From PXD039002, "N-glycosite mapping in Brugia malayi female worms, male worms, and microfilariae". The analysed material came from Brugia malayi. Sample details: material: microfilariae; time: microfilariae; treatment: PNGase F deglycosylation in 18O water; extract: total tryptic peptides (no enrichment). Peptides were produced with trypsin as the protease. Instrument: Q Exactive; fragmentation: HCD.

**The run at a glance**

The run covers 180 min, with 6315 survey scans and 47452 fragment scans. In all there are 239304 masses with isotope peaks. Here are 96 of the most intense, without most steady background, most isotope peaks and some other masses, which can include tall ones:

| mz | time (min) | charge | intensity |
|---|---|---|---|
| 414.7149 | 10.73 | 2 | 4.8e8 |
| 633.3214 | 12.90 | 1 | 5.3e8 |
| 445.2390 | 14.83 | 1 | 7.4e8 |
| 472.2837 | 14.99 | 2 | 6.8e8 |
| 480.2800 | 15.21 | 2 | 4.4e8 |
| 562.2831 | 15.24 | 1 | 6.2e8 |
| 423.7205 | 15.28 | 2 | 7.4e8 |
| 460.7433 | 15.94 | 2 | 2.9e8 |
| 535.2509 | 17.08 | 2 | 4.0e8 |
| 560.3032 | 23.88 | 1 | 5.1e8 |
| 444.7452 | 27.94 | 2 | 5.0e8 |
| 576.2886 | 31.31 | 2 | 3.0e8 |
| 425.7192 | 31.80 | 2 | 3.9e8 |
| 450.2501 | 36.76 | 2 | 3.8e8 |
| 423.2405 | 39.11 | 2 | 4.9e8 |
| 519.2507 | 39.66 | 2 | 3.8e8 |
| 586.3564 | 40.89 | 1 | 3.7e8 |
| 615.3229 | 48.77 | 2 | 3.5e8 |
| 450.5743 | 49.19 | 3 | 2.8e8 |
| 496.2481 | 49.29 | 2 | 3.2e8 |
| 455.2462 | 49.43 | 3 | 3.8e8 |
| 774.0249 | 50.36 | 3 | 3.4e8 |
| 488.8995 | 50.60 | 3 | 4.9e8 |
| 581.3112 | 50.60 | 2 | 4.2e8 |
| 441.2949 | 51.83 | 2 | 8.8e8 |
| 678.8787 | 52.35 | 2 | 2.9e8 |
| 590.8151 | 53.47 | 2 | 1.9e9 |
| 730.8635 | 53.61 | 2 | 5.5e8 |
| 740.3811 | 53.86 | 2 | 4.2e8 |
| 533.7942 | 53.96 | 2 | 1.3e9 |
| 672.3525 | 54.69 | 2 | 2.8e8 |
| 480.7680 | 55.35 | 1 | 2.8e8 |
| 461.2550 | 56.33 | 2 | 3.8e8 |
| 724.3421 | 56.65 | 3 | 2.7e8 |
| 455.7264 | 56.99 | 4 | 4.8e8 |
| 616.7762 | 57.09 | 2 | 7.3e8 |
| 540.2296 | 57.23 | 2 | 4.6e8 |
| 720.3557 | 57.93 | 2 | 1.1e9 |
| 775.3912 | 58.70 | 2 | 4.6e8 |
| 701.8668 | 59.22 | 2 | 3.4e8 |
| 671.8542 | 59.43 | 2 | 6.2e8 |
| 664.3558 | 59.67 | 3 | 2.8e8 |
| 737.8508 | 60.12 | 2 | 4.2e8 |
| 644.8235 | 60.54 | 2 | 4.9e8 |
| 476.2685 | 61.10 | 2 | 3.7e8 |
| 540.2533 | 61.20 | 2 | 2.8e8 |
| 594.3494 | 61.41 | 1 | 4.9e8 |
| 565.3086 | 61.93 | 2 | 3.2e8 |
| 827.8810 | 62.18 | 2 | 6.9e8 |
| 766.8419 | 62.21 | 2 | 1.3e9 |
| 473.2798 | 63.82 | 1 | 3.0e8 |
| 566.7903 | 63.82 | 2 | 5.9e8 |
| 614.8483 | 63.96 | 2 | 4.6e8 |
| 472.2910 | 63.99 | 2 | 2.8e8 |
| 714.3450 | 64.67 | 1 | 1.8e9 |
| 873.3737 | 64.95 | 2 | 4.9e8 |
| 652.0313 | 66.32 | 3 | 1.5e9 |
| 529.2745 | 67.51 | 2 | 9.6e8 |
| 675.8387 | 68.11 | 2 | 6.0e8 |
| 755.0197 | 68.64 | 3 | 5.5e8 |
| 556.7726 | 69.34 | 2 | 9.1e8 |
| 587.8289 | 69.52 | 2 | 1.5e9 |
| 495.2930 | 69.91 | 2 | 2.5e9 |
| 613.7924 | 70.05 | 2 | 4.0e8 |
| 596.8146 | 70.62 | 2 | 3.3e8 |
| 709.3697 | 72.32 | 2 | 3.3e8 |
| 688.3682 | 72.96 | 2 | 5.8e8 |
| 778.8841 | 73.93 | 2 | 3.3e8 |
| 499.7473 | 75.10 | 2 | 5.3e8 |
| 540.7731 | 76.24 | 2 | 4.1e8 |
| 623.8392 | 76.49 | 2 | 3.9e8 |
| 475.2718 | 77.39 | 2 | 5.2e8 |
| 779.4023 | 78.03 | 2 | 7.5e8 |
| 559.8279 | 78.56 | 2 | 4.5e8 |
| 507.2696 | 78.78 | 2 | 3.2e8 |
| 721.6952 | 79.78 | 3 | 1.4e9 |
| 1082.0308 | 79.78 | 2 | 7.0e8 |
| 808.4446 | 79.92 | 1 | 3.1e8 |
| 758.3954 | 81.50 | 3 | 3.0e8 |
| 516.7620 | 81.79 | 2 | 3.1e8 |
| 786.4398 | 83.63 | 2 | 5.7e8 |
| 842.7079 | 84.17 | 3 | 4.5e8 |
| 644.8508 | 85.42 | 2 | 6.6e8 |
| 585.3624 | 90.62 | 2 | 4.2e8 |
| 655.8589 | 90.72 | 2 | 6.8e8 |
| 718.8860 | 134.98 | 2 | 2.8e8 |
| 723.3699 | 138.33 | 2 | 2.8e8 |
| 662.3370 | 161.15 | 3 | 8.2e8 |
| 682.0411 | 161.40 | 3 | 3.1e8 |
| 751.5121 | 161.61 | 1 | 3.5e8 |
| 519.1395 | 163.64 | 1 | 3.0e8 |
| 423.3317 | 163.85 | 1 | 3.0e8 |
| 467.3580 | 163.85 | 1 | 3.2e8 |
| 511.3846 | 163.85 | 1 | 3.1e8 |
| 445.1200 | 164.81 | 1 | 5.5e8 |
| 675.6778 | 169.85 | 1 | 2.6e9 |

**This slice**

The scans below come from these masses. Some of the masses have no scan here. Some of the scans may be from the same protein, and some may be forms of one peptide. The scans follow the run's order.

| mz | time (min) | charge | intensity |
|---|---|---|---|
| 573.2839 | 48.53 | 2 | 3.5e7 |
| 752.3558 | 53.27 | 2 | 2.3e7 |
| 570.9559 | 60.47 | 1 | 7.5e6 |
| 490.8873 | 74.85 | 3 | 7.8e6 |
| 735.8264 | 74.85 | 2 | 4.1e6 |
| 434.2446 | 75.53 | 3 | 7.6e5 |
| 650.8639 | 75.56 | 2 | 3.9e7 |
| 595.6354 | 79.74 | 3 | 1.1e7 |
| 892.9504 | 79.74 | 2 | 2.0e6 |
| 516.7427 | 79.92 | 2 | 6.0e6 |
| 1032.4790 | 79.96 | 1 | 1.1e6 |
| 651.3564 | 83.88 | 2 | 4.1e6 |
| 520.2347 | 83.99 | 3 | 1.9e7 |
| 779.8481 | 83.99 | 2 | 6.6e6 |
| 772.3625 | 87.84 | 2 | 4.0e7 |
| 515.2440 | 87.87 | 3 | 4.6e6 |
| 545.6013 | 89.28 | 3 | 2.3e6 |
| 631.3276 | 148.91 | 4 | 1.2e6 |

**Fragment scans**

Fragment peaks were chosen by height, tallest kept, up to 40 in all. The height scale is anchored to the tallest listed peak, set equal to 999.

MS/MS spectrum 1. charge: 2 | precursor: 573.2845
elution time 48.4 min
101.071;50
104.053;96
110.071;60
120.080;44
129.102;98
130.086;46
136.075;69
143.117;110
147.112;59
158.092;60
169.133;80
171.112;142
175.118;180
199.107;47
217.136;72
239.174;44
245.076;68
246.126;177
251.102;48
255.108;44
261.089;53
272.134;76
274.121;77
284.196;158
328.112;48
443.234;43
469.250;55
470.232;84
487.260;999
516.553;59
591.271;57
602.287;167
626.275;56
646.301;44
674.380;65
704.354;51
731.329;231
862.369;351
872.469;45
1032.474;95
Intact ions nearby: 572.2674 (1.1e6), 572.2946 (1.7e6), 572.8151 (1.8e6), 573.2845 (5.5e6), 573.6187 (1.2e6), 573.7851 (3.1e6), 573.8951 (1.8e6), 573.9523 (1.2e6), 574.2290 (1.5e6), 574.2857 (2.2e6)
What each peak is: 175.118 = y1 +R, 487.260 = y4 +PTN, 602.287 = y5 +D, 731.329 = y6 +E, 862.369 = y7 +M, 1032.474 = y9 +GI, 171.112 = b2 +LG, 284.196 = b3 +I, 158.092 = y1-NH3, 272.134 = y2-NH3, 469.250 = y4-H2O, 470.232 = y4-NH3, 143.117 = a2, 199.107 = int(PT), 245.076 = int(ED), 261.089 = int(ME), 104.053 = imm(M)
Suggested sequence: LGIMEDPTNR
Confidence: high
Source protein: BMA-ENPL-1, isoform b (bma-enpl-1, A0A1P6C609)

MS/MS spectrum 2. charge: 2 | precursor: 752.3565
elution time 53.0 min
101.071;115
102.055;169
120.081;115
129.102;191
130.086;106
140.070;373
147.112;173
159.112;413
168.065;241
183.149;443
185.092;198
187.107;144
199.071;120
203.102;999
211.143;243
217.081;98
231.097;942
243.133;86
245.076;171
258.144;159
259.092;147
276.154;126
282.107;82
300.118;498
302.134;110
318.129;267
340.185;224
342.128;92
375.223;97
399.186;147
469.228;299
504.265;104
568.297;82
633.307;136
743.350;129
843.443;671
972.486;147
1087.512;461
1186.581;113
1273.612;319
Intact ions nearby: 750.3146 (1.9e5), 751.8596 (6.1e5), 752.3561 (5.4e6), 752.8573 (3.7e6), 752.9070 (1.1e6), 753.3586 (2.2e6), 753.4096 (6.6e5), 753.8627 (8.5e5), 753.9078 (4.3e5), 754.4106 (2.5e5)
What each peak is: 147.112 = y1 +K, 276.154 = y2 +E, 375.223 = y3 +V, 504.265 = y4 +E, 633.307 = y5 +E, 843.443 = y7 +PI, 972.486 = y8 +E, 1087.512 = y9 +D, 1186.581 = y10 +V, 1273.612 = y11 +S, 231.097 = b2 +TE, 318.129 = b3 +S, 129.102 = y1-H2O, 130.086 = y1-NH3, 258.144 = y2-H2O, 300.118 = b3-H2O, 399.186 = b4-H2O, 203.102 = a2, 743.350 = precursor-H2O++, 159.112 = int(SV-CO), 183.149 = int(PI-CO), 187.107 = int(SV), 199.071 = int(ES-H2O), 211.143 = int(PI), 217.081 = int(ES), 243.133 = int(IE), 245.076 = int(DE), 259.092 = int(EE), 302.134 = int(SVD), 340.185 = int(EPI), 342.128 = int(DEP), 469.228 = int(EPIE), 568.297 = int(PIEEV), 102.055 = imm(E)
Suggested sequence: TESVDEPIEEVEK
Confidence: high
Source protein: BMA-ENPL-1, isoform b (bma-enpl-1, A0A1P6C609)

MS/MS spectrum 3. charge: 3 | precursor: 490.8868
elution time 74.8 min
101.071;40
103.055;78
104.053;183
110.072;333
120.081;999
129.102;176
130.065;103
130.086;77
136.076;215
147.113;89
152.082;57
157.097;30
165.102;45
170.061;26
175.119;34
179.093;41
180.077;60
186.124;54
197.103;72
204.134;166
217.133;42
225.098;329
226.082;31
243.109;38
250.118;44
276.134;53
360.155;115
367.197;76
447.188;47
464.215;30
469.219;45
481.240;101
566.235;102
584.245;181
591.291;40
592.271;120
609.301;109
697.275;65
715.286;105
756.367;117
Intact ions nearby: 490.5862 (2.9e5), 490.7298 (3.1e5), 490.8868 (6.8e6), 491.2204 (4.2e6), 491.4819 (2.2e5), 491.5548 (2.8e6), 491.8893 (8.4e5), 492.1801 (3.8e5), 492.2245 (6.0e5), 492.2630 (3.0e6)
What each peak is: 147.113 = y1 +K, 204.134 = y2 +G, 367.197 = y3 +Y, 481.240 = y4 +N, 609.301 = y5 +Q, 756.367 = y6 +F, 225.098 = b2 +HS, 469.219 = b4 +PF, 584.245 = b5 +D, 715.286 = b6 +M, 129.102 = y1-H2O, 130.086 = y1-NH3, 186.124 = y2-H2O, 464.215 = y4-NH3, 592.271 = y5-NH3, 566.235 = b5-H2O, 697.275 = b6-H2O, 197.103 = a2, 243.109 = int(QN), 276.134 = int(FQ), 360.155 = int(PFD), 447.188 = int(SPFD), 101.071 = imm(Q), 104.053 = imm(M), 110.072 = imm(H), 120.081 = imm(F), 136.076 = imm(Y)
Suggested sequence: HSPFDMFQNYGK
Confidence: high
Source protein: BMA-ENPL-1, isoform b (bma-enpl-1, A0A1P6C609)

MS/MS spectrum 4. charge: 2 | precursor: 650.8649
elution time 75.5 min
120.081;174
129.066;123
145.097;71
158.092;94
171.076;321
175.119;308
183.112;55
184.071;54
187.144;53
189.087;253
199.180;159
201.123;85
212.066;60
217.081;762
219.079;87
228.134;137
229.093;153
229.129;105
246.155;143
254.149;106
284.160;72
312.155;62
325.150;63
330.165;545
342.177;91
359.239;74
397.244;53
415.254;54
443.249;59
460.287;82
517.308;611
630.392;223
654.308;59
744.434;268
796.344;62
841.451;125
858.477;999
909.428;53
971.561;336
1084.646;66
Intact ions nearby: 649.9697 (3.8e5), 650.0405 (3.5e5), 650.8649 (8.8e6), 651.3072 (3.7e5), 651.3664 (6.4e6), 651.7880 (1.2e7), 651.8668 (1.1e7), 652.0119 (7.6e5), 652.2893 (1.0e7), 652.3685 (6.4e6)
What each peak is: 175.119 = y1 +R, 246.155 = y2 +A, 359.239 = y3 +I, 460.287 = y4 +T, 517.308 = y5 +G, 630.392 = y6 +L, 744.434 = y7 +N, 858.477 = y8 +N, 971.561 = y9 +I, 1084.646 = y10 +L, 217.081 = b2 +TD, 330.165 = b3 +L, 443.249 = b4 +I, 158.092 = y1-NH3, 229.129 = y2-NH3, 312.155 = b3-H2O, 654.308 = b6-NH3, 189.087 = a2, 415.254 = a4, 228.134 = int(IN), 229.093 = int(NN), 342.177 = int(INN)
Suggested sequence: TDLINNLGTIAR
Confidence: high
Source protein: BMA-ENPL-1, isoform b (bma-enpl-1, A0A1P6C609)

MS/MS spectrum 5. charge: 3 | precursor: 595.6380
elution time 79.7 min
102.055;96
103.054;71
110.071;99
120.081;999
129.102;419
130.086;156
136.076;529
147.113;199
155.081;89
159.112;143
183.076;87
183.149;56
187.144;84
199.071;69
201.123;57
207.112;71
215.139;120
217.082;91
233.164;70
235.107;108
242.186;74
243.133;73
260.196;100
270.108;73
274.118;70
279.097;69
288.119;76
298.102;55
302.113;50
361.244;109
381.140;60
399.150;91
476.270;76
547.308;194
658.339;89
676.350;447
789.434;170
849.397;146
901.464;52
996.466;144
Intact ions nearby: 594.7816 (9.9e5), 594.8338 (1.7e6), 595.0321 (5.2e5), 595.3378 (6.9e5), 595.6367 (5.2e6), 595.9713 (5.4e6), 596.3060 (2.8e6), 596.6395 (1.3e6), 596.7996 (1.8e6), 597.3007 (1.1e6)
What each peak is: 147.113 = y1 +K, 260.196 = y2 +L, 361.244 = y3 +T, 476.270 = y4 +D, 547.308 = y5 +A, 676.350 = y6 +E, 789.434 = y7 +L, 242.186 = b2 +LK, 849.397 = b7, 996.466 = b8 +F, 129.102 = y1-H2O, 130.086 = y1-NH3, 658.339 = y6-H2O, 187.144 = int(TL-CO), 199.071 = int(DT-H2O), 207.112 = int(AY-CO), 215.139 = int(TL), 217.082 = int(DT), 235.107 = int(AY), 243.133 = int(LE), 270.108 = int(ADT-H2O), 279.097 = int(YD), 288.119 = int(ADT), 102.055 = imm(E), 120.081 = imm(F), 136.076 = imm(Y)
Suggested sequence: LKEEAYDFLEADTLK
Confidence: high
Source protein: BMA-ENPL-1, isoform b (bma-enpl-1, A0A1P6C609)

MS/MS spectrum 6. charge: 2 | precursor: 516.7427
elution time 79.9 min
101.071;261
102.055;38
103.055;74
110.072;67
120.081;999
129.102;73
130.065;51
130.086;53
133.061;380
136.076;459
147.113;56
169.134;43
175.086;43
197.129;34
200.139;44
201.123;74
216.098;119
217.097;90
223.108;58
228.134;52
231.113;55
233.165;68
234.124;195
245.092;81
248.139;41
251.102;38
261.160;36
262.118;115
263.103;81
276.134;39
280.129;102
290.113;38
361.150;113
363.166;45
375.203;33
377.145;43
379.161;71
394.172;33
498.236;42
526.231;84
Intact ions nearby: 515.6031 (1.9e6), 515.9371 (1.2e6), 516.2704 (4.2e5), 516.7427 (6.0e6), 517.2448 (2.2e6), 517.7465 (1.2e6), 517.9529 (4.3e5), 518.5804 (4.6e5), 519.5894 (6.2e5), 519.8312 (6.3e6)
What each peak is: 133.061 = y1 +N, 280.129 = y2 +F, 394.172 = y3 +N, 251.102 = b2 +YS, 379.161 = b3 +Q, 526.231 = b4 +F, 262.118 = y2-H2O, 263.103 = y2-NH3, 377.145 = y3-NH3, 361.150 = b3-H2O, 223.108 = a2, 498.236 = a4, 200.139 = int(IN-CO), 216.098 = int(SQ), 228.134 = int(IN), 233.165 = int(FI-CO), 248.139 = int(QF-CO), 261.160 = int(FI), 276.134 = int(QF), 363.166 = int(SQF), 375.203 = int(FIN), 101.071 = imm(Q), 120.081 = imm(F), 136.076 = imm(Y)
Suggested sequence: YSQFINFN
Confidence: high
Source protein: BMA-ENPL-1, isoform b (bma-enpl-1, A0A1P6C609)

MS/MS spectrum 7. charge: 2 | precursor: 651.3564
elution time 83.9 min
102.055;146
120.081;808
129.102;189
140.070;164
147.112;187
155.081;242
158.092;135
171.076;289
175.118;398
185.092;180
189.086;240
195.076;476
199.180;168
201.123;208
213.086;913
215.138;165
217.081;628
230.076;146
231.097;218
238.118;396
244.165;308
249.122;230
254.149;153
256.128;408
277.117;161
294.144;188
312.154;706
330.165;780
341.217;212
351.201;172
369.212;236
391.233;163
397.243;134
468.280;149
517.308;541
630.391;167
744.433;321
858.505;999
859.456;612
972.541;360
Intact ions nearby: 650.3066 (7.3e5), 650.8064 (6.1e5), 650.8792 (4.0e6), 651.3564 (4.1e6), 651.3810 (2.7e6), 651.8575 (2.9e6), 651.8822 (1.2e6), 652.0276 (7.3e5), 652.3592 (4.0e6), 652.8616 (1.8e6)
Compared with scan 4, the neutral mass is about 0.98 Da heavier. Recurring here: that scan's b2, b3, y1, y5, y6 and y7. Shifted by that mass: scan 4's y8 to 859.456, y9 to 972.541.
What each peak is: 175.118 = y1 +R, 517.308 = y5, 630.391 = y6 +L, 744.433 = y7 +N, 859.456 = y8 +N[+0.9840], 972.541 = y9 +I, 217.081 = b2 +TD, 330.165 = b3 +L, 158.092 = y1-NH3, 312.154 = b3-H2O, 189.086 = a2
Suggested sequence: TDLIN[+0.9840]NLGTIAR
Confidence: high
Source protein: BMA-ENPL-1, isoform b (bma-enpl-1, A0A1P6C609)

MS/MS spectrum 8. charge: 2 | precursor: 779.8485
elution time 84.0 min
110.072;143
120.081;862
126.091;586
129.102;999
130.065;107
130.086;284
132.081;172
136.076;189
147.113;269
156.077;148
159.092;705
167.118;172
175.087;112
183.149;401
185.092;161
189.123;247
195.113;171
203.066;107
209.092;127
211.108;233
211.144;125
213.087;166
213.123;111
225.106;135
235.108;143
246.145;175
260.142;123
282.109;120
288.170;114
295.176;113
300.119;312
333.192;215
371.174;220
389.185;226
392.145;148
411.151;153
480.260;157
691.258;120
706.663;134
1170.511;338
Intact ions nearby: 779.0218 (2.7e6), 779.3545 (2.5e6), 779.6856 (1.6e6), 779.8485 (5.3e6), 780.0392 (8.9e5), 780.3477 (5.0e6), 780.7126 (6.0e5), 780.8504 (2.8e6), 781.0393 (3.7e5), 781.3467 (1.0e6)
What each peak is: 147.113 = y1 +K, 333.192 = y2 +W, 480.260 = y3 +F, 1170.511 = y9, 260.142 = b2 +KM, 389.185 = b3 +E, 129.102 = y1-H2O, 130.086 = y1-NH3, 371.174 = b3-H2O, 282.109 = int(PSD-H2O), 300.119 = int(PSD), 392.145 = int(DFE), 691.258 = int(PSDFED), 120.081 = imm(F), 159.092 = imm(W)
Suggested sequence: KMEPSDFEDFWK
Confidence: fairly high
Source protein: BMA-ENPL-1, isoform b (bma-enpl-1, A0A1P6C609)

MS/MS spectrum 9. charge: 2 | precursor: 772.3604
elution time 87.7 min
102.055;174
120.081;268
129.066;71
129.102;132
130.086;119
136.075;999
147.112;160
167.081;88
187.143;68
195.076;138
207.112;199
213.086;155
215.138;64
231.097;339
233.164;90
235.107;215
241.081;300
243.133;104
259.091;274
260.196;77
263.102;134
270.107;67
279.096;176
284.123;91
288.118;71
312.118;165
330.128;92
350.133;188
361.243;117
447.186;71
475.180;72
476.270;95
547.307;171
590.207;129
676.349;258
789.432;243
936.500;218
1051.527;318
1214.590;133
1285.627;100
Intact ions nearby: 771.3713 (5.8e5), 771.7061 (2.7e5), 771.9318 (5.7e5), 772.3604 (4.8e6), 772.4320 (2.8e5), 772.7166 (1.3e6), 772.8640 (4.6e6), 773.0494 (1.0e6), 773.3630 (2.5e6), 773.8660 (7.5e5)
Compared with scan 5, the neutral mass is about 241.19 Da lighter. Recurring here: scan 5's y1, y2, y3, y4, y5, y6 and y7.
What each peak is: 147.112 = y1 +K, 260.196 = y2 +L, 361.243 = y3 +T, 476.270 = y4 +D, 547.307 = y5 +A, 676.349 = y6 +E, 789.432 = y7 +L, 936.500 = y8 +F, 1051.527 = y9 +D, 1214.590 = y10 +Y, 1285.627 = y11 +A, 259.091 = b2 +EE, 330.128 = b3 +A, 129.102 = y1-H2O, 130.086 = y1-NH3, 241.081 = b2-H2O, 312.118 = b3-H2O, 475.180 = b4-H2O, 590.207 = b5-H2O, 102.055 = a1, 231.097 = a2, 187.143 = int(TL-CO), 207.112 = int(AY-CO), 215.138 = int(TL), 235.107 = int(AY), 243.133 = int(LE), 263.102 = int(DF), 270.107 = int(ADT-H2O), 279.096 = int(YD), 288.118 = int(ADT), 350.133 = int(AYD), 120.081 = imm(F), 136.075 = imm(Y)
Suggested sequence: EEAYDFLEADTLK
Confidence: high
Source protein: BMA-ENPL-1, isoform b (bma-enpl-1, A0A1P6C609)

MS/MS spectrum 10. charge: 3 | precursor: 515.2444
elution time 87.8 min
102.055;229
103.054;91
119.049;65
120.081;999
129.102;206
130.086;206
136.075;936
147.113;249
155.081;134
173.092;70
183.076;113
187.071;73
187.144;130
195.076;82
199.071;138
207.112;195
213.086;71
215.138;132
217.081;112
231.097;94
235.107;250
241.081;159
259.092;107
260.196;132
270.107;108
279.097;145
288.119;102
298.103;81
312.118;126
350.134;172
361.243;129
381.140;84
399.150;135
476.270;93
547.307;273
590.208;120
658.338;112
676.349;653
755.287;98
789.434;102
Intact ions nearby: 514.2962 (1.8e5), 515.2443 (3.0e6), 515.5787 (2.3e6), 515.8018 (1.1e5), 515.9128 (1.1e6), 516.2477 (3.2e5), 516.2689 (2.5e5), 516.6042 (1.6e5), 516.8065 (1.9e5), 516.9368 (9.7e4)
Same neutral mass as scan 9, in a different charge state and at about the same time. The peaks in common include scan 9's b2, y1, y2, y3, y4, y5, y6 and y7.
What each peak is: 147.113 = y1 +K, 260.196 = y2 +L, 361.243 = y3 +T, 476.270 = y4 +D, 547.307 = y5 +A, 676.349 = y6 +E, 789.434 = y7 +L, 259.092 = b2 +EE, 755.287 = b6, 129.102 = y1-H2O, 130.086 = y1-NH3, 658.338 = y6-H2O, 241.081 = b2-H2O, 312.118 = b3-H2O, 590.208 = b5-H2O, 102.055 = a1, 231.097 = a2, 187.071 = int(AD), 187.144 = int(TL-CO), 199.071 = int(DT-H2O), 207.112 = int(AY-CO), 215.138 = int(TL), 217.081 = int(DT), 235.107 = int(AY), 270.107 = int(ADT-H2O), 279.097 = int(YD), 288.119 = int(ADT), 350.134 = int(AYD), 120.081 = imm(F), 136.075 = imm(Y)
Suggested sequence: EEAYDFLEADTLK
Confidence: high
Source protein: BMA-ENPL-1, isoform b (bma-enpl-1, A0A1P6C609)

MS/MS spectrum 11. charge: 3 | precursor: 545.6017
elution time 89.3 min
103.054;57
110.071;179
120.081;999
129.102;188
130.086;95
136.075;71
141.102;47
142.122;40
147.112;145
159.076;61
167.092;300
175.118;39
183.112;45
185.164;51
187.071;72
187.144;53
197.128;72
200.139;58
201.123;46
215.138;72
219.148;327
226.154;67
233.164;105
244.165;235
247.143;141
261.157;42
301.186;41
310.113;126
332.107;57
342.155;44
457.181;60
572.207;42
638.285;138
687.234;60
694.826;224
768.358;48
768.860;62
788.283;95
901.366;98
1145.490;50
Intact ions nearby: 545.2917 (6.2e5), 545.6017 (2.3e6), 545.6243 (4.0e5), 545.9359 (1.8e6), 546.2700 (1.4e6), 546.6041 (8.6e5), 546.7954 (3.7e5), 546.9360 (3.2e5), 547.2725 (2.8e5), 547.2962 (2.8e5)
What each peak is: 147.112 = y1 +K, 244.165 = y2 +P, 638.285 = y10++, 694.826 = y11++ +I, 768.358 = y12++ +F, 247.143 = b2 +VF, 129.102 = y1-H2O, 130.086 = y1-NH3, 226.154 = y2-H2O, 219.148 = a2, 187.144 = int(IT-CO), 197.128 = int(IT-H2O), 215.138 = int(IT), 233.164 = int(FI-CO), 261.157 = int(FI), 310.113 = int(H[+57.0215]D), 332.107 = int(TDD), 342.155 = int(FH[+57.0215]), 457.181 = int(DFH[+57.0215]), 572.207 = int(DDFH[+57.0215]), 110.071 = imm(H), 120.081 = imm(F), 768.860 = y12++ 13C
Suggested sequence: VFITDDFH[+57.0215]DIMPK
Confidence: very low
Source protein: BMA-ENPL-1, isoform b (bma-enpl-1, A0A1P6C609), if the peptide is right

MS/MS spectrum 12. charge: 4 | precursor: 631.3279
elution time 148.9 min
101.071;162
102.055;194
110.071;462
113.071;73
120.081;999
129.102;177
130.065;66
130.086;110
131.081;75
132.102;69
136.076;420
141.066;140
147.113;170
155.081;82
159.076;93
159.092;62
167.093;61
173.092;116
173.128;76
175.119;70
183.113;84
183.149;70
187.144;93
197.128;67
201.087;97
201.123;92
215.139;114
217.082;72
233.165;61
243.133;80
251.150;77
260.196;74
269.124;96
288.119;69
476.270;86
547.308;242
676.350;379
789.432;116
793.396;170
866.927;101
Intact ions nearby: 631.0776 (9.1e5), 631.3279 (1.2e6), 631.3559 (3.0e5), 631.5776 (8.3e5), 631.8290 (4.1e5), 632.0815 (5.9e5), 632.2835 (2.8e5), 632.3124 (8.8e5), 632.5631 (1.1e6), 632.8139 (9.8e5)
What each peak is: 147.113 = y1 +K, 260.196 = y2 +L, 476.270 = y4 +DT, 547.308 = y5 +A, 676.350 = y6 +E, 789.432 = y7 +L, 159.076 = b2 +GT, 793.396 = b14++, 866.927 = b15++ +F, 129.102 = y1-H2O, 130.086 = y1-NH3, 141.066 = b2-H2O, 269.124 = b3-H2O, 131.081 = a2, 173.092 = int(EA-CO), 173.128 = int(VT-CO), 183.113 = int(VT-H2O), 187.144 = int(TL-CO), 197.128 = int(TL-H2O), 201.087 = int(EA), 201.123 = int(VT), 215.139 = int(TL), 217.082 = int(DT), 243.133 = int(LE), 251.150 = int(LH), 288.119 = int(ADT), 101.071 = imm(Q), 102.055 = imm(E), 110.071 = imm(H), 120.081 = imm(F), 136.076 = imm(Y)
Suggested sequence: GTQVTLHLKEEAYDFLEADTLK isolated at M+1
Confidence: fairly high
Source protein: BMA-ENPL-1, isoform b (bma-enpl-1, A0A1P6C609)

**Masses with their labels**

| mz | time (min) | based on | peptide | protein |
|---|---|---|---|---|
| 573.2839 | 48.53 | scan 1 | LGIMEDPTNR | bma-enpl-1 |
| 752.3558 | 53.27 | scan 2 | TESVDEPIEEVEK | bma-enpl-1 |
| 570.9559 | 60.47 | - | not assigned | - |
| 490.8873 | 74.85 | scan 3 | HSPFDMFQNYGK | bma-enpl-1 |
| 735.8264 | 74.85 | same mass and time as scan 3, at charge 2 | HSPFDMFQNYGK | bma-enpl-1 |
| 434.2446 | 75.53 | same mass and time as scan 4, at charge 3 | TDLINNLGTIAR | bma-enpl-1 |
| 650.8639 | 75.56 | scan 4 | TDLINNLGTIAR | bma-enpl-1 |
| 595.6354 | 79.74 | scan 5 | LKEEAYDFLEADTLK | bma-enpl-1 |
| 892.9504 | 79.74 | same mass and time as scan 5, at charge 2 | LKEEAYDFLEADTLK | bma-enpl-1 |
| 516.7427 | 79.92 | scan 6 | YSQFINFN | bma-enpl-1 |
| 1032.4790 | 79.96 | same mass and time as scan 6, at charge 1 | YSQFINFN | bma-enpl-1 |
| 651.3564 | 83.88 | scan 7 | TDLIN[+0.9840]NLGTIAR | bma-enpl-1 |
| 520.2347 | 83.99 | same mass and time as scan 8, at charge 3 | KMEPSDFEDFWK | bma-enpl-1 |
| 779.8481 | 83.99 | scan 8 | KMEPSDFEDFWK | bma-enpl-1 |
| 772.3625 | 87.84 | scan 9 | EEAYDFLEADTLK | bma-enpl-1 |
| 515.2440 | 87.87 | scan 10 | EEAYDFLEADTLK | bma-enpl-1 |
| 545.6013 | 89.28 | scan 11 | VFITDDFH[+57.0215]DIMPK (only a guess) | bma-enpl-1, if the peptide is right |
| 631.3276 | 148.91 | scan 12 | GTQVTLHLKEEAYDFLEADTLK isolated at M+1 | bma-enpl-1 |

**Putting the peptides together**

- Scans 1, 2, 3, 4, 5, 6, 7, 8, 9, 10 and 12: 9 peptides of BMA-ENPL-1, isoform b (bma-enpl-1, A0A1P6C609). These scans cover residues 165-176, 252-273, 279-286, 294-306, 397-408, 478-489 and 497-506 of its 789 residues. Scan 11 may belong here too.